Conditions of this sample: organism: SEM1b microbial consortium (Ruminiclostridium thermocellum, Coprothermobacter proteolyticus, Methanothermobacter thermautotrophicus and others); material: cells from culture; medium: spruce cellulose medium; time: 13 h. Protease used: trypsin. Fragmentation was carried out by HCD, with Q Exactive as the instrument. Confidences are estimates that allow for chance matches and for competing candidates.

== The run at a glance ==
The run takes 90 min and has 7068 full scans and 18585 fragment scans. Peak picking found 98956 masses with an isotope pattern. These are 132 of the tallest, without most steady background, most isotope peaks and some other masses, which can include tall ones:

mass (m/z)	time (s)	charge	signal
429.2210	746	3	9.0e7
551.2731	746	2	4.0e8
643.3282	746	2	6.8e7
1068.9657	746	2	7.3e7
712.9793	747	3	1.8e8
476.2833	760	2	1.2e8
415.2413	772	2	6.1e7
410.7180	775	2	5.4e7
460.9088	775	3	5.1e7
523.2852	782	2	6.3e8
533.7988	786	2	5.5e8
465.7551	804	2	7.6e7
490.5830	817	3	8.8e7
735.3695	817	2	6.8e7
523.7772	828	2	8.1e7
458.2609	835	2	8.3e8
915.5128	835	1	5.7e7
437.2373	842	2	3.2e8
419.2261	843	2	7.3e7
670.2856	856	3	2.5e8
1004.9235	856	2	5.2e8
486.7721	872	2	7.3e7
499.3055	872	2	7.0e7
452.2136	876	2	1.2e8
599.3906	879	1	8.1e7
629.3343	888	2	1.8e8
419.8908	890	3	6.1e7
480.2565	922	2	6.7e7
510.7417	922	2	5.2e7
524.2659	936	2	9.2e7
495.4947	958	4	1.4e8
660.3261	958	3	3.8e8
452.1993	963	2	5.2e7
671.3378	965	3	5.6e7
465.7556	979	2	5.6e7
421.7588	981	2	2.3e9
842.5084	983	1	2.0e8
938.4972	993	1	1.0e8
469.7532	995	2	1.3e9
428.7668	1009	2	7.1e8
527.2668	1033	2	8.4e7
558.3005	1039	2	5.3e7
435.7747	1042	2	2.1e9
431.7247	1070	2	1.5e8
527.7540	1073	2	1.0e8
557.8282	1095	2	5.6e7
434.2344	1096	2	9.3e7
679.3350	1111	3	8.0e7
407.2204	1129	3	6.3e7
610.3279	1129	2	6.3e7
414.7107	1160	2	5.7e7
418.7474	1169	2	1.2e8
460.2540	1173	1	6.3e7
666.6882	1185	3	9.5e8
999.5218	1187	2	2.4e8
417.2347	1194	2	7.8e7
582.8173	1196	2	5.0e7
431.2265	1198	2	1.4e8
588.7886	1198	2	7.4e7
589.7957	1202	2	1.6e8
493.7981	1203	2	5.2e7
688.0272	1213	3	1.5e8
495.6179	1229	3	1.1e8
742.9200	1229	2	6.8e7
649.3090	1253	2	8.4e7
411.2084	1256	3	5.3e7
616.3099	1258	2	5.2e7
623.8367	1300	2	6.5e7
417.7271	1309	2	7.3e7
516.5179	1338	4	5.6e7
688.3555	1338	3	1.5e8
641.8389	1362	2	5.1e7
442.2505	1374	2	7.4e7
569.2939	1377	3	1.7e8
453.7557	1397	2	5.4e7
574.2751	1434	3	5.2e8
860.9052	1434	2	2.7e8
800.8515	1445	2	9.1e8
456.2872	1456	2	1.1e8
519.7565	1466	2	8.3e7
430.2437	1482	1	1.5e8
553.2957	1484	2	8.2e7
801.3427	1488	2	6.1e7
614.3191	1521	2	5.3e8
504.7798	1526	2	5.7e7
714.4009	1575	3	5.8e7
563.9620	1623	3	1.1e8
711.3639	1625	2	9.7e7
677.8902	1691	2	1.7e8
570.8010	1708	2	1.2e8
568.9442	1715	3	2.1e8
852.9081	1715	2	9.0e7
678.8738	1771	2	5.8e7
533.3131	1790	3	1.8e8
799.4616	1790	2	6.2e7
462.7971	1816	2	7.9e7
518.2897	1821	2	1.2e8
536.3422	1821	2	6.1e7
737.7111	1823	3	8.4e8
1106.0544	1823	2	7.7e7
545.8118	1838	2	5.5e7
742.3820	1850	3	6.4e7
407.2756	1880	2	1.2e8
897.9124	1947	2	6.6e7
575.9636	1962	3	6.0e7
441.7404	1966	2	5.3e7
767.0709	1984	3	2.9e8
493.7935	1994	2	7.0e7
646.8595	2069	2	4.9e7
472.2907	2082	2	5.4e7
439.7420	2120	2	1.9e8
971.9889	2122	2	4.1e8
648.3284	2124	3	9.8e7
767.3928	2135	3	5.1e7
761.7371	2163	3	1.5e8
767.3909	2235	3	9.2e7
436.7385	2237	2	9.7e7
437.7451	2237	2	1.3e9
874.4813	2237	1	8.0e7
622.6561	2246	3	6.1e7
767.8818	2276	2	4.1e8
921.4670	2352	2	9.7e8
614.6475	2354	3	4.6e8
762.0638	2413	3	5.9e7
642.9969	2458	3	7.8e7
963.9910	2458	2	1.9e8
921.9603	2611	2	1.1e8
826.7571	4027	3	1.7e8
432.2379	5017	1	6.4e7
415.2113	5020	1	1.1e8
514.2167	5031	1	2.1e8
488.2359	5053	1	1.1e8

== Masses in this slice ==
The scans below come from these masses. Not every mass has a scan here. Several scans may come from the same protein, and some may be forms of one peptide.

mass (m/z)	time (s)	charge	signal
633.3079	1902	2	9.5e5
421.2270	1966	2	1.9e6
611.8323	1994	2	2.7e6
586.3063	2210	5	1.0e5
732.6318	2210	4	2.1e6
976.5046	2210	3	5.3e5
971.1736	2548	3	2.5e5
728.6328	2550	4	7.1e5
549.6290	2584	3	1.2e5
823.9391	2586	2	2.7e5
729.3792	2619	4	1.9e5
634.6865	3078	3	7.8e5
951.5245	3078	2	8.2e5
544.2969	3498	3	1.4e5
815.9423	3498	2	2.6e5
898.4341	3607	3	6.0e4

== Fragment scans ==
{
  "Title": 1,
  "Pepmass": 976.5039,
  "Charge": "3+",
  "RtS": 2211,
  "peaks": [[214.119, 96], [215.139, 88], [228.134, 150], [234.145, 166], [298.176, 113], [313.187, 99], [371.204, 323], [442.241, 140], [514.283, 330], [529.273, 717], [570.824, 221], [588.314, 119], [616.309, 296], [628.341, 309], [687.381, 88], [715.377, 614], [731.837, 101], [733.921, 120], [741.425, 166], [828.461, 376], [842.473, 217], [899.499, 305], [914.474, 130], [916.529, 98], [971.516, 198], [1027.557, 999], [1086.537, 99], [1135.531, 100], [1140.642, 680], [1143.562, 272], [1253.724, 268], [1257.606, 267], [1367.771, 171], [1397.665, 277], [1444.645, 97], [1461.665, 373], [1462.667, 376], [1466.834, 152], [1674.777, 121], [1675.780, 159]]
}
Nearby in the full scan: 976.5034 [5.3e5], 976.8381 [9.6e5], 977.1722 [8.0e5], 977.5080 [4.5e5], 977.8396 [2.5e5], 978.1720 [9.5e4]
Peaks accounted for: 234.145 y2 +SK, 371.204 y3 +H, 442.241 y4 +A, 529.273 y5 +S, 628.341 y6 +V, 741.425 y7 +L, 842.473 y8 +T, 971.516 y9 +E, 1086.537 y10 +D, 1143.562 y11 +G, 1257.606 y12 +N, 1461.665 y14 +GM(+15.99), 1674.777 y16 +NV, 215.139 b2 +IT, 616.309 b5 +TYH, 715.377 b6 +V, 828.461 b7 +I, 899.499 b8 +A, 1027.557 b9 +Q, 514.283 b9++, 1140.642 b10 +I, 570.824 b10++, 1253.724 b11 +I, 1367.771 b12 +N, 1466.834 b13 +V, 733.921 b13++, 1397.665 y14-CH4SO, 1444.645 y14-NH3, 298.176 b3-H2O, 588.314 a5, 687.381 a6, 214.119 internal-NV, 228.134 internal-IN, 313.187 internal-IAQ, 1462.667 y14 iso1, 1675.780 y16 iso1
Candidate sequences:
1. ITTYHVIAQIINVGM(+15.99)NGDETLVSAHSK 99%
Protein: Large ribosomal subunit protein uL18 (rpl18, O26130, Methanothermobacter thermautotrophicus)

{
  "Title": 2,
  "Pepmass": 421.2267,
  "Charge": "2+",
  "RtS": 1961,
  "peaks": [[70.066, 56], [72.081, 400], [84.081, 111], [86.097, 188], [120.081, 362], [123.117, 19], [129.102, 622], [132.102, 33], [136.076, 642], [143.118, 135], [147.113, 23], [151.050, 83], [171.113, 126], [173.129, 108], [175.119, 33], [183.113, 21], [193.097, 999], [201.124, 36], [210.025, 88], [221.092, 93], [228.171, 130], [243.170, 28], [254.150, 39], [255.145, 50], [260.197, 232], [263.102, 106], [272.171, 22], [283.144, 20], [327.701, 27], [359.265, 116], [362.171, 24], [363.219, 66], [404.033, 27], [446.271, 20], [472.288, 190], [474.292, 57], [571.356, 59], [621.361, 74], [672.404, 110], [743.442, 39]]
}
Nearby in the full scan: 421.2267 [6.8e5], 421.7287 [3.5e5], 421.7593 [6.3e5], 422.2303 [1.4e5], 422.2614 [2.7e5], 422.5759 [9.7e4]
Peaks accounted for: 132.102 y1 +L, 260.197 y2 +K, 359.265 y3 +V, 474.292 y4 +D, 621.361 y5 +F, 221.092 b2 +GY, 243.170 y2-NH3, 193.097 a2, 228.171 internal-VK, 263.102 internal-FD, 362.171 internal-FDV, 72.081 immonium V, 84.081 immonium K-NH3, 86.097 immonium L/I, 120.081 immonium F, 136.076 immonium Y
Candidate sequences:
1. GYFDVKL 85%
2. something unlisted 15%
Protein: FlgN family protein (Cthe_2245, A3DHL8, Acetivibrio thermocellus)

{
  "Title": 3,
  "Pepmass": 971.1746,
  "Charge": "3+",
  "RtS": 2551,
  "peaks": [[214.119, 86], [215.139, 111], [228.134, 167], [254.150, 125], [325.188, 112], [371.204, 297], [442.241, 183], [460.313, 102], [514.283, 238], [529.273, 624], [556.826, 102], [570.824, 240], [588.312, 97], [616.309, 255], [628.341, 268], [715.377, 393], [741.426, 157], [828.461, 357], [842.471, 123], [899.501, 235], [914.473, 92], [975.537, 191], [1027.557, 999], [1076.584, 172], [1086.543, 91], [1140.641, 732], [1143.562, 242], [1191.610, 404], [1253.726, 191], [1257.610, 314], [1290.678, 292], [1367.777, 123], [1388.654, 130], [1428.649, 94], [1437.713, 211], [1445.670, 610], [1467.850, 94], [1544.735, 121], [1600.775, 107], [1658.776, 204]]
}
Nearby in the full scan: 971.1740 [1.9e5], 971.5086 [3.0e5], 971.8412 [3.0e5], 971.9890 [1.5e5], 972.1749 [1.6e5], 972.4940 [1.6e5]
Compared with scan 1, the neutral mass is about 15.99 Da lighter. The peaks in common include scan 1's y4, y5, y6, y7, y8, y10, y11 and y12. Moved by the same mass: scan 1's y14 to 1445.670, y16 to 1658.776.
Peaks accounted for: 371.204 y3 +HSK, 442.241 y4 +A, 529.273 y5 +S, 628.341 y6 +V, 741.426 y7 +L, 842.471 y8 +T, 1086.543 y10 +DE, 1143.562 y11 +G, 1257.610 y12 +N, 1388.654 y13 +M, 1445.670 y14 +G, 1544.735 y15 +V, 1658.776 y16 +N, 215.139 b2 +IT, 616.309 b5 +TYH, 715.377 b6 +V, 828.461 b7 +I, 899.501 b8 +A, 1027.557 b9 +Q, 514.283 b9++, 1140.641 b10 +I, 570.824 b10++, 1253.726 b11 +I, 1367.777 b12 +N, 1428.649 y14-NH3, 588.312 a5, 214.119 internal-NV, 228.134 internal-IN
Candidate sequences:
1. ITTYHVIAQIINVGMNGDETLVSAHSK 99%
Protein: Large ribosomal subunit protein uL18 (rpl18, O26130, Methanothermobacter thermautotrophicus)
Likely interfering peptide: AISAYM(+15.99)VDTGDTELTVLK, 2+, precursor 971.99. Ions: 460.313 y4, 975.537 y9, 1076.584 y10, 1191.610 y11, 1290.678 y12, 1437.713 y13, 1600.775 y14

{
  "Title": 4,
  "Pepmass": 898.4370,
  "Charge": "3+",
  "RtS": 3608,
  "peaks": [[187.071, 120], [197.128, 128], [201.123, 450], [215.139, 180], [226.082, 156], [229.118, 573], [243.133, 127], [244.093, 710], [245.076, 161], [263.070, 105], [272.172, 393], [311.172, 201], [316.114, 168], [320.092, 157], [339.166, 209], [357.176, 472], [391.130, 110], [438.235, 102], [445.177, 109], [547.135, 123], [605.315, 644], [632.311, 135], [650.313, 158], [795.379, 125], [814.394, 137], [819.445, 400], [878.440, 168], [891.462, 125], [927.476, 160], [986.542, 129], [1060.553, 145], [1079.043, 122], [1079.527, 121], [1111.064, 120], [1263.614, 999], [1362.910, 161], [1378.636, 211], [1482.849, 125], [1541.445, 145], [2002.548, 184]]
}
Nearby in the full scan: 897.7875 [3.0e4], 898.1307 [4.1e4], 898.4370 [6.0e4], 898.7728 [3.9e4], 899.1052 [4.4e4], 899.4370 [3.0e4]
Peaks accounted for: 605.315 y5, 819.445 y7 +TI, 1079.527 y9 +EM, 1263.614 y11 +PS, 632.311 y11++, 1378.636 y12 +D, 244.093 b2 +EN, 357.176 b3 +I, 927.476 b9, 226.082 b2-H2O, 339.166 b3-H2O, 438.235 b4-H2O, 197.128 internal-TI-H2O, 201.123 internal-VT, 215.139 internal-TI, 243.133 internal-EI, 263.070 internal-M(+15.99)D, 320.092 internal-GM(+15.99)D, 391.130 internal-AGM(+15.99)D, 445.177 internal-PSEM
Candidate sequences:
1. ENIVTEIAGIAGM(+15.99)DPSEMTISELEK 90%
Protein: FlgN family protein (Cthe_2245, A3DHL8, Acetivibrio thermocellus)

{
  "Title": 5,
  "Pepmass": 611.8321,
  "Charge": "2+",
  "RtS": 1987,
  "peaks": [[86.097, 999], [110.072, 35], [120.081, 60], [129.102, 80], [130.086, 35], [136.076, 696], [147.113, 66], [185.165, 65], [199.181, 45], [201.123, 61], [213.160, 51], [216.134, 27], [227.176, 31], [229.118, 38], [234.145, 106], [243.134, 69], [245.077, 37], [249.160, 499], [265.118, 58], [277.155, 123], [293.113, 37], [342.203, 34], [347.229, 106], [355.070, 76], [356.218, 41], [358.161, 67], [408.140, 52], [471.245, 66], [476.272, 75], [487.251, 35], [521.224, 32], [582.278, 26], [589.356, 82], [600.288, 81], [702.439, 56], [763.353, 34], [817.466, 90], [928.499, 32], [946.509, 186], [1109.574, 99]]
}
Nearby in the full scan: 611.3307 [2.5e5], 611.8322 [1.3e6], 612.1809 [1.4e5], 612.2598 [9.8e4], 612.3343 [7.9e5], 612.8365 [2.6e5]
Peaks accounted for: 147.113 y1 +K, 234.145 y2 +S, 347.229 y3 +I, 476.272 y4 +E, 589.356 y5 +L, 702.439 y6 +I, 817.466 y7 +D, 946.509 y8 +E, 1109.574 y9 +Y, 277.155 b2 +IY, 521.224 b4 +ED, 129.102 y1-H2O, 130.086 y1-NH3, 216.134 y2-H2O, 928.499 y8-H2O, 249.160 a2, 199.181 internal-IL-CO, 201.123 internal-IS, 227.176 internal-IL, 229.118 internal-DI, 243.134 internal-LE, 245.077 internal-ED, 265.118 internal-YE-CO, 293.113 internal-YE, 342.203 internal-DIL, 356.218 internal-ILE, 358.161 internal-EDI, 408.140 internal-YED, 471.245 internal-EDIL, 86.097 immonium L/I, 136.076 immonium Y
Candidate sequences:
1. IYEDILEISK 99%
Protein: FlgN family protein (Cthe_2245, A3DHL8, Acetivibrio thermocellus)

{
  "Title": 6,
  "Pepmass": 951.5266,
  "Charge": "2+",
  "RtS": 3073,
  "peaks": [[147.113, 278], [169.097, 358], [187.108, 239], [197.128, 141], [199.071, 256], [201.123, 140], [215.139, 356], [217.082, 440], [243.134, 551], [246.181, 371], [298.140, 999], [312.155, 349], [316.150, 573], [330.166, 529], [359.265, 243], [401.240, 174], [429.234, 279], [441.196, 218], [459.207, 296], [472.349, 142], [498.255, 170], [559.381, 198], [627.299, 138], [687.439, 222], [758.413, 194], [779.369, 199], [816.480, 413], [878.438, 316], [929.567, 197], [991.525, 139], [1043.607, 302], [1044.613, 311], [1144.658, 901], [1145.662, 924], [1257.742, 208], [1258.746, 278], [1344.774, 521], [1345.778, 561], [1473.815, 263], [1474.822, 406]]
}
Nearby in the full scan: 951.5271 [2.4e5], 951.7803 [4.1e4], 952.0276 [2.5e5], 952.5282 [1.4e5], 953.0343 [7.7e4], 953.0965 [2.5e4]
Peaks accounted for: 147.113 y1 +K, 246.181 y2 +V, 359.265 y3 +I, 472.349 y4 +L, 559.381 y5 +S, 687.439 y6 +Q, 816.480 y7 +E, 929.567 y8 +L, 1043.607 y9 +N, 1144.658 y10 +T, 1257.742 y11 +I, 1344.774 y12 +S, 1473.815 y13 +E, 187.108 b2 +VS, 316.150 b3 +E, 429.234 b4 +L, 169.097 b2-H2O, 298.140 b3-H2O, 627.299 b6-H2O, 401.240 a4, 197.128 internal-IT-H2O, 199.071 internal-SE-H2O, 201.123 internal-SI, 215.139 internal-IT, 217.082 internal-SE, 243.134 internal-EL, 312.155 internal-SEL-H2O, 330.166 internal-SEL, 459.207 internal-SELE, 1044.613 y9 iso1, 1145.662 y10 iso1, 1258.746 y11 iso1, 1345.778 y12 iso1, 1474.822 y13 iso1
Candidate sequences:
1. VSELESITNLEQSLIVK 99%
Protein: FlgN family protein (Cthe_2245, A3DHL8, Acetivibrio thermocellus)

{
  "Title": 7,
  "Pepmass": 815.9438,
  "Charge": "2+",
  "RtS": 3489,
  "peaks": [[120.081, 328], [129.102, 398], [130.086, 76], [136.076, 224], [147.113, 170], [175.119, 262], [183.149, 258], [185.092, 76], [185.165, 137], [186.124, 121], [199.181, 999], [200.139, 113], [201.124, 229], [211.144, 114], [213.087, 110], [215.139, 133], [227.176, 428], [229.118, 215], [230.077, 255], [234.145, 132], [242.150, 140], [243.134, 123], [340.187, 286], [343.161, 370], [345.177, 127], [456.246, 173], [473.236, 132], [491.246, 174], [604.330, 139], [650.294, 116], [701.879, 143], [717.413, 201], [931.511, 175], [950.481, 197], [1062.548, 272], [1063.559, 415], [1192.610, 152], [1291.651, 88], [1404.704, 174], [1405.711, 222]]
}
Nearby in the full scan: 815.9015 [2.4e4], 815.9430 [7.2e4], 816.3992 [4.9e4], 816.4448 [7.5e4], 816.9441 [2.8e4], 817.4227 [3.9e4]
Peaks accounted for: 147.113 y1 +K, 234.145 y2 +S, 491.246 y4 +QE, 604.330 y5 +L, 717.413 y6 +L, 931.511 y8 +DV, 1062.548 y9 +M, 1404.704 y12 +NDL, 227.176 b2 +LI, 456.246 b4 +ND, 129.102 y1-H2O, 130.086 y1-NH3, 345.177 y3-H2O, 473.236 y4-H2O, 199.181 a2, 343.161 internal-IND, 1405.711 y12 iso1
Candidate sequences:
1. LINDLMDVLLQESK 99%
Protein: FlgN family protein (Cthe_2245, A3DHL8, Acetivibrio thermocellus)

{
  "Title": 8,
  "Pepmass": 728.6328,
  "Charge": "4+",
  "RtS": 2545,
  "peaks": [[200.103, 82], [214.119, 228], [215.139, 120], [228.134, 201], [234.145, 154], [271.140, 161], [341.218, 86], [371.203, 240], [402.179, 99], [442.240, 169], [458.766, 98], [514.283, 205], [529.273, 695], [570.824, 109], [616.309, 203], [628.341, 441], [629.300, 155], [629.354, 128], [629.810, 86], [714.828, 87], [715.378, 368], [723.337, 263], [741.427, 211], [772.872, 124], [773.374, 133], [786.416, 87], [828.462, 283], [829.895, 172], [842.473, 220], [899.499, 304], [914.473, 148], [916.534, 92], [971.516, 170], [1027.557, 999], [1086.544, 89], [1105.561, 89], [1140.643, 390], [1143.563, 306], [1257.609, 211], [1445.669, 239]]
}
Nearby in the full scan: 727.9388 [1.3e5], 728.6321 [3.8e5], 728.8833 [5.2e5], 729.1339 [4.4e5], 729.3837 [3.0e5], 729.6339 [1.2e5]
The same neutral mass as scan 3, at another charge and at about the same time. The peaks in common include scan 3's y5, y6, y7, y8, y10, y11, y12 and y14.
Peaks accounted for: 234.145 y2 +SK, 371.203 y3 +H, 442.240 y4 +A, 529.273 y5 +S, 628.341 y6 +V, 741.427 y7 +L, 842.473 y8 +T, 971.516 y9 +E, 1086.544 y10 +D, 1143.563 y11 +G, 1257.609 y12 +N, 1445.669 y14 +GM, 723.337 y14++, 772.872 y15++ +V, 829.895 y16++ +N, 215.139 b2 +IT, 616.309 b5 +TYH, 715.378 b6 +V, 828.462 b7 +I, 899.499 b8 +A, 1027.557 b9 +Q, 514.283 b9++, 1140.643 b10 +I, 570.824 b10++, 714.828 y14-NH3++, 200.103 internal-AQ, 214.119 internal-NV, 228.134 internal-IN, 271.140 internal-NVG, 341.218 internal-IIN, 402.179 internal-TYH, 773.374 y15++ iso1
Candidate sequences:
1. ITTYHVIAQIINVGMNGDETLVSAHSK 99%
Protein: Large ribosomal subunit protein uL18 (rpl18, O26130, Methanothermobacter thermautotrophicus)

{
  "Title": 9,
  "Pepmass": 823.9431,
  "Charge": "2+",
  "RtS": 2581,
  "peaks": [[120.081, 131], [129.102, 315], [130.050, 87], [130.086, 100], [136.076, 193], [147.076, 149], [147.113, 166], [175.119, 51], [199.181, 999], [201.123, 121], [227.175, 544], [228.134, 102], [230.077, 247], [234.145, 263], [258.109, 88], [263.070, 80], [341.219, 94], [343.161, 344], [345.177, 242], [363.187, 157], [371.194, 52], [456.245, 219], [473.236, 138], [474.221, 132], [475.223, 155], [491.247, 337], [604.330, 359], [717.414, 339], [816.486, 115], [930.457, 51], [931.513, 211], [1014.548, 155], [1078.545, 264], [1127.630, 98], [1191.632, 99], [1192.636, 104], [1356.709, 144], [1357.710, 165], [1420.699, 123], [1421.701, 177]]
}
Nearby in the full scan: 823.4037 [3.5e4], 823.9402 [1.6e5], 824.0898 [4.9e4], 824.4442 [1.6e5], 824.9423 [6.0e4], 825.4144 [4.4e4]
Relative to scan 7, this peptide measures about 16.00 Da heavier. Recurring here: scan 7's b2, b4, y1, y2, y4, y5, y6 and y8. Shifted by that mass: that scan's y9 to 1078.545, y12 to 1420.699.
Peaks accounted for: 147.113 y1 +K, 234.145 y2 +S, 363.187 y3 +E, 491.247 y4 +Q, 604.330 y5 +L, 717.414 y6 +L, 816.486 y7 +V, 931.513 y8 +D, 1078.545 y9 +M(+15.99), 1191.632 y10 +L, 1420.699 y12 +ND, 227.175 b2 +LI, 341.219 b3 +N, 456.245 b4 +D, 930.457 b8, 129.102 y1-H2O, 130.086 y1-NH3, 345.177 y3-H2O, 473.236 y4-H2O, 474.221 y4-NH3, 1014.548 y9-CH4SO, 1127.630 y10-CH4SO, 1356.709 y12-CH4SO, 199.181 a2, 228.134 internal-IN, 230.077 internal-ND, 258.109 internal-QE, 263.070 internal-M(+15.99)D, 343.161 internal-IND, 371.194 internal-LQE, 475.223 internal-LM(+15.99)DV, 1192.636 y10 iso1, 1357.710 y12-CH4SO iso1, 1421.701 y12 iso1
Candidate sequences:
1. LINDLM(+15.99)DVLLQESK 90%
Protein: FlgN family protein (Cthe_2245, A3DHL8, Acetivibrio thermocellus)

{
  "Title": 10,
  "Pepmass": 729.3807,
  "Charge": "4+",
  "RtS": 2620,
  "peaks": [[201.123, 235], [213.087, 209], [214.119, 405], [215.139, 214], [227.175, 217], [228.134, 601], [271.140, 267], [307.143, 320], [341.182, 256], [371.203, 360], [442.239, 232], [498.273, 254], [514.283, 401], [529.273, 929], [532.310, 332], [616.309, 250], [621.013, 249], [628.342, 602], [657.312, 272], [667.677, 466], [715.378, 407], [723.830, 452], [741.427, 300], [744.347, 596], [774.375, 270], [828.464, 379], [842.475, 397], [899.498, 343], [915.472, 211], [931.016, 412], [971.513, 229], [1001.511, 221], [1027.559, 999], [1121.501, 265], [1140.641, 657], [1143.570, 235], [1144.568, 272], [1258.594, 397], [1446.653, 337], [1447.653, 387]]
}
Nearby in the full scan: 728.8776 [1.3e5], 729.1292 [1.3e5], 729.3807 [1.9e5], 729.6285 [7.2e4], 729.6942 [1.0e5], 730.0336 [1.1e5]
Peaks accounted for: 371.203 y3 +HSK, 442.239 y4 +A, 529.273 y5 +S, 628.342 y6 +V, 741.427 y7 +L, 842.475 y8 +T, 971.513 y9 +E, 1143.570 y11 +GD, 1258.594 y12 +N(+0.98), 1446.653 y14 +GM, 723.830 y14++, 215.139 b2 +IT, 616.309 b5 +TYH, 715.378 b6 +V, 828.464 b7 +I, 899.498 b8 +A, 1027.559 b9 +Q, 514.283 b9++, 1140.641 b10 +I, 214.119 internal-NV, 227.175 internal-II, 228.134 internal-IN, 271.140 internal-NVG, 1144.568 y11 iso1, 1447.653 y14 iso1
Candidate sequences:
1. ITTYHVIAQIINVGMN(+0.98)GDETLVSAHSK as its M+2 isotope 90%
Protein: Large ribosomal subunit protein uL18 (rpl18, O26130, Methanothermobacter thermautotrophicus)

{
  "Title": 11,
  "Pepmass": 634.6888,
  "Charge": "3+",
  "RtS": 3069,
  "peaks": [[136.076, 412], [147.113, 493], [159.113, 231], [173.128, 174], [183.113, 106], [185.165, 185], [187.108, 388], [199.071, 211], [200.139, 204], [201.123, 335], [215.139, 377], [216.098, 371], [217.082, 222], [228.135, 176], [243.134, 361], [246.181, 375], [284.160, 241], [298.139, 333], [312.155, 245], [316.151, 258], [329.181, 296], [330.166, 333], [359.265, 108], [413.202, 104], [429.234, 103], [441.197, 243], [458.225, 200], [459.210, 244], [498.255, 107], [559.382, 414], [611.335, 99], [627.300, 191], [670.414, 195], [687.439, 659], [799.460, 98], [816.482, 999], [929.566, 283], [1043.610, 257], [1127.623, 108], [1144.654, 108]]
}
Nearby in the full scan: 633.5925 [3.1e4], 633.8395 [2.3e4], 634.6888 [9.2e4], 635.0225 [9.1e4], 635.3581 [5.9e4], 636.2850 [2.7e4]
The same neutral mass as scan 6, at another charge and at about the same time. Recurring here: scan 6's y2, y3, y5, y6, y7, y8, y9 and y10.
Peaks accounted for: 147.113 y1 +K, 246.181 y2 +V, 359.265 y3 +I, 559.382 y5 +SL, 687.439 y6 +Q, 816.482 y7 +E, 929.566 y8 +L, 1043.610 y9 +N, 1144.654 y10 +T, 187.108 b2 +VS, 316.151 b3 +E, 429.234 b4 +L, 670.414 y6-NH3, 799.460 y7-NH3, 1127.623 y10-NH3, 298.139 b3-H2O, 627.300 b6-H2O, 159.113 a2, 173.128 internal-SI-CO, 183.113 internal-SI-H2O, 199.071 internal-SE-H2O, 200.139 internal-NL-CO, 201.123 internal-SI, 215.139 internal-IT, 216.098 internal-TN, 217.082 internal-SE, 228.135 internal-NL, 243.134 internal-EL, 312.155 internal-SEL-H2O, 329.181 internal-ITN, 330.166 internal-SEL, 458.225 internal-TNLE, 459.210 internal-SELE
Candidate sequences:
1. VSELESITNLEQSLIVK 99%
Protein: FlgN family protein (Cthe_2245, A3DHL8, Acetivibrio thermocellus)

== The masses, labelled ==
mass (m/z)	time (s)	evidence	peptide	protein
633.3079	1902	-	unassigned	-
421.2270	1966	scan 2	GYFDVKL	FlgN family protein (A3DHL8)
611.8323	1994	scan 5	IYEDILEISK	FlgN family protein (A3DHL8)
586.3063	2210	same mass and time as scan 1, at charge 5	ITTYHVIAQIINVGM(+15.99)NGDETLVSAHSK	rpl18
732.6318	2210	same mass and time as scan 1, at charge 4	ITTYHVIAQIINVGM(+15.99)NGDETLVSAHSK	rpl18
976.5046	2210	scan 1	ITTYHVIAQIINVGM(+15.99)NGDETLVSAHSK	rpl18
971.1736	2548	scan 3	ITTYHVIAQIINVGMNGDETLVSAHSK	rpl18
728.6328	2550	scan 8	ITTYHVIAQIINVGMNGDETLVSAHSK	rpl18
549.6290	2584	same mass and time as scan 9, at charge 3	LINDLM(+15.99)DVLLQESK	FlgN family protein (A3DHL8)
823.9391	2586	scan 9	LINDLM(+15.99)DVLLQESK	FlgN family protein (A3DHL8)
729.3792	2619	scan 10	ITTYHVIAQIINVGMN(+0.98)GDETLVSAHSK as its M+2 isotope	rpl18
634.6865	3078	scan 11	VSELESITNLEQSLIVK	FlgN family protein (A3DHL8)
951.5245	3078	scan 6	VSELESITNLEQSLIVK	FlgN family protein (A3DHL8)
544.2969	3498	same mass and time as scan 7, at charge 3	LINDLMDVLLQESK	FlgN family protein (A3DHL8)
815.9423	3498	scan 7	LINDLMDVLLQESK	FlgN family protein (A3DHL8)
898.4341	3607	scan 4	ENIVTEIAGIAGM(+15.99)DPSEMTISELEK	FlgN family protein (A3DHL8)

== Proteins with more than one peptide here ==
- Scans 2, 4, 5, 6, 7, 9 and 11: 5 peptides of FlgN family protein (Cthe_2245, A3DHL8, Acetivibrio thermocellus). These scans cover residues 5-28, 39-55, 64-88 and 160-166 of its 166 residues.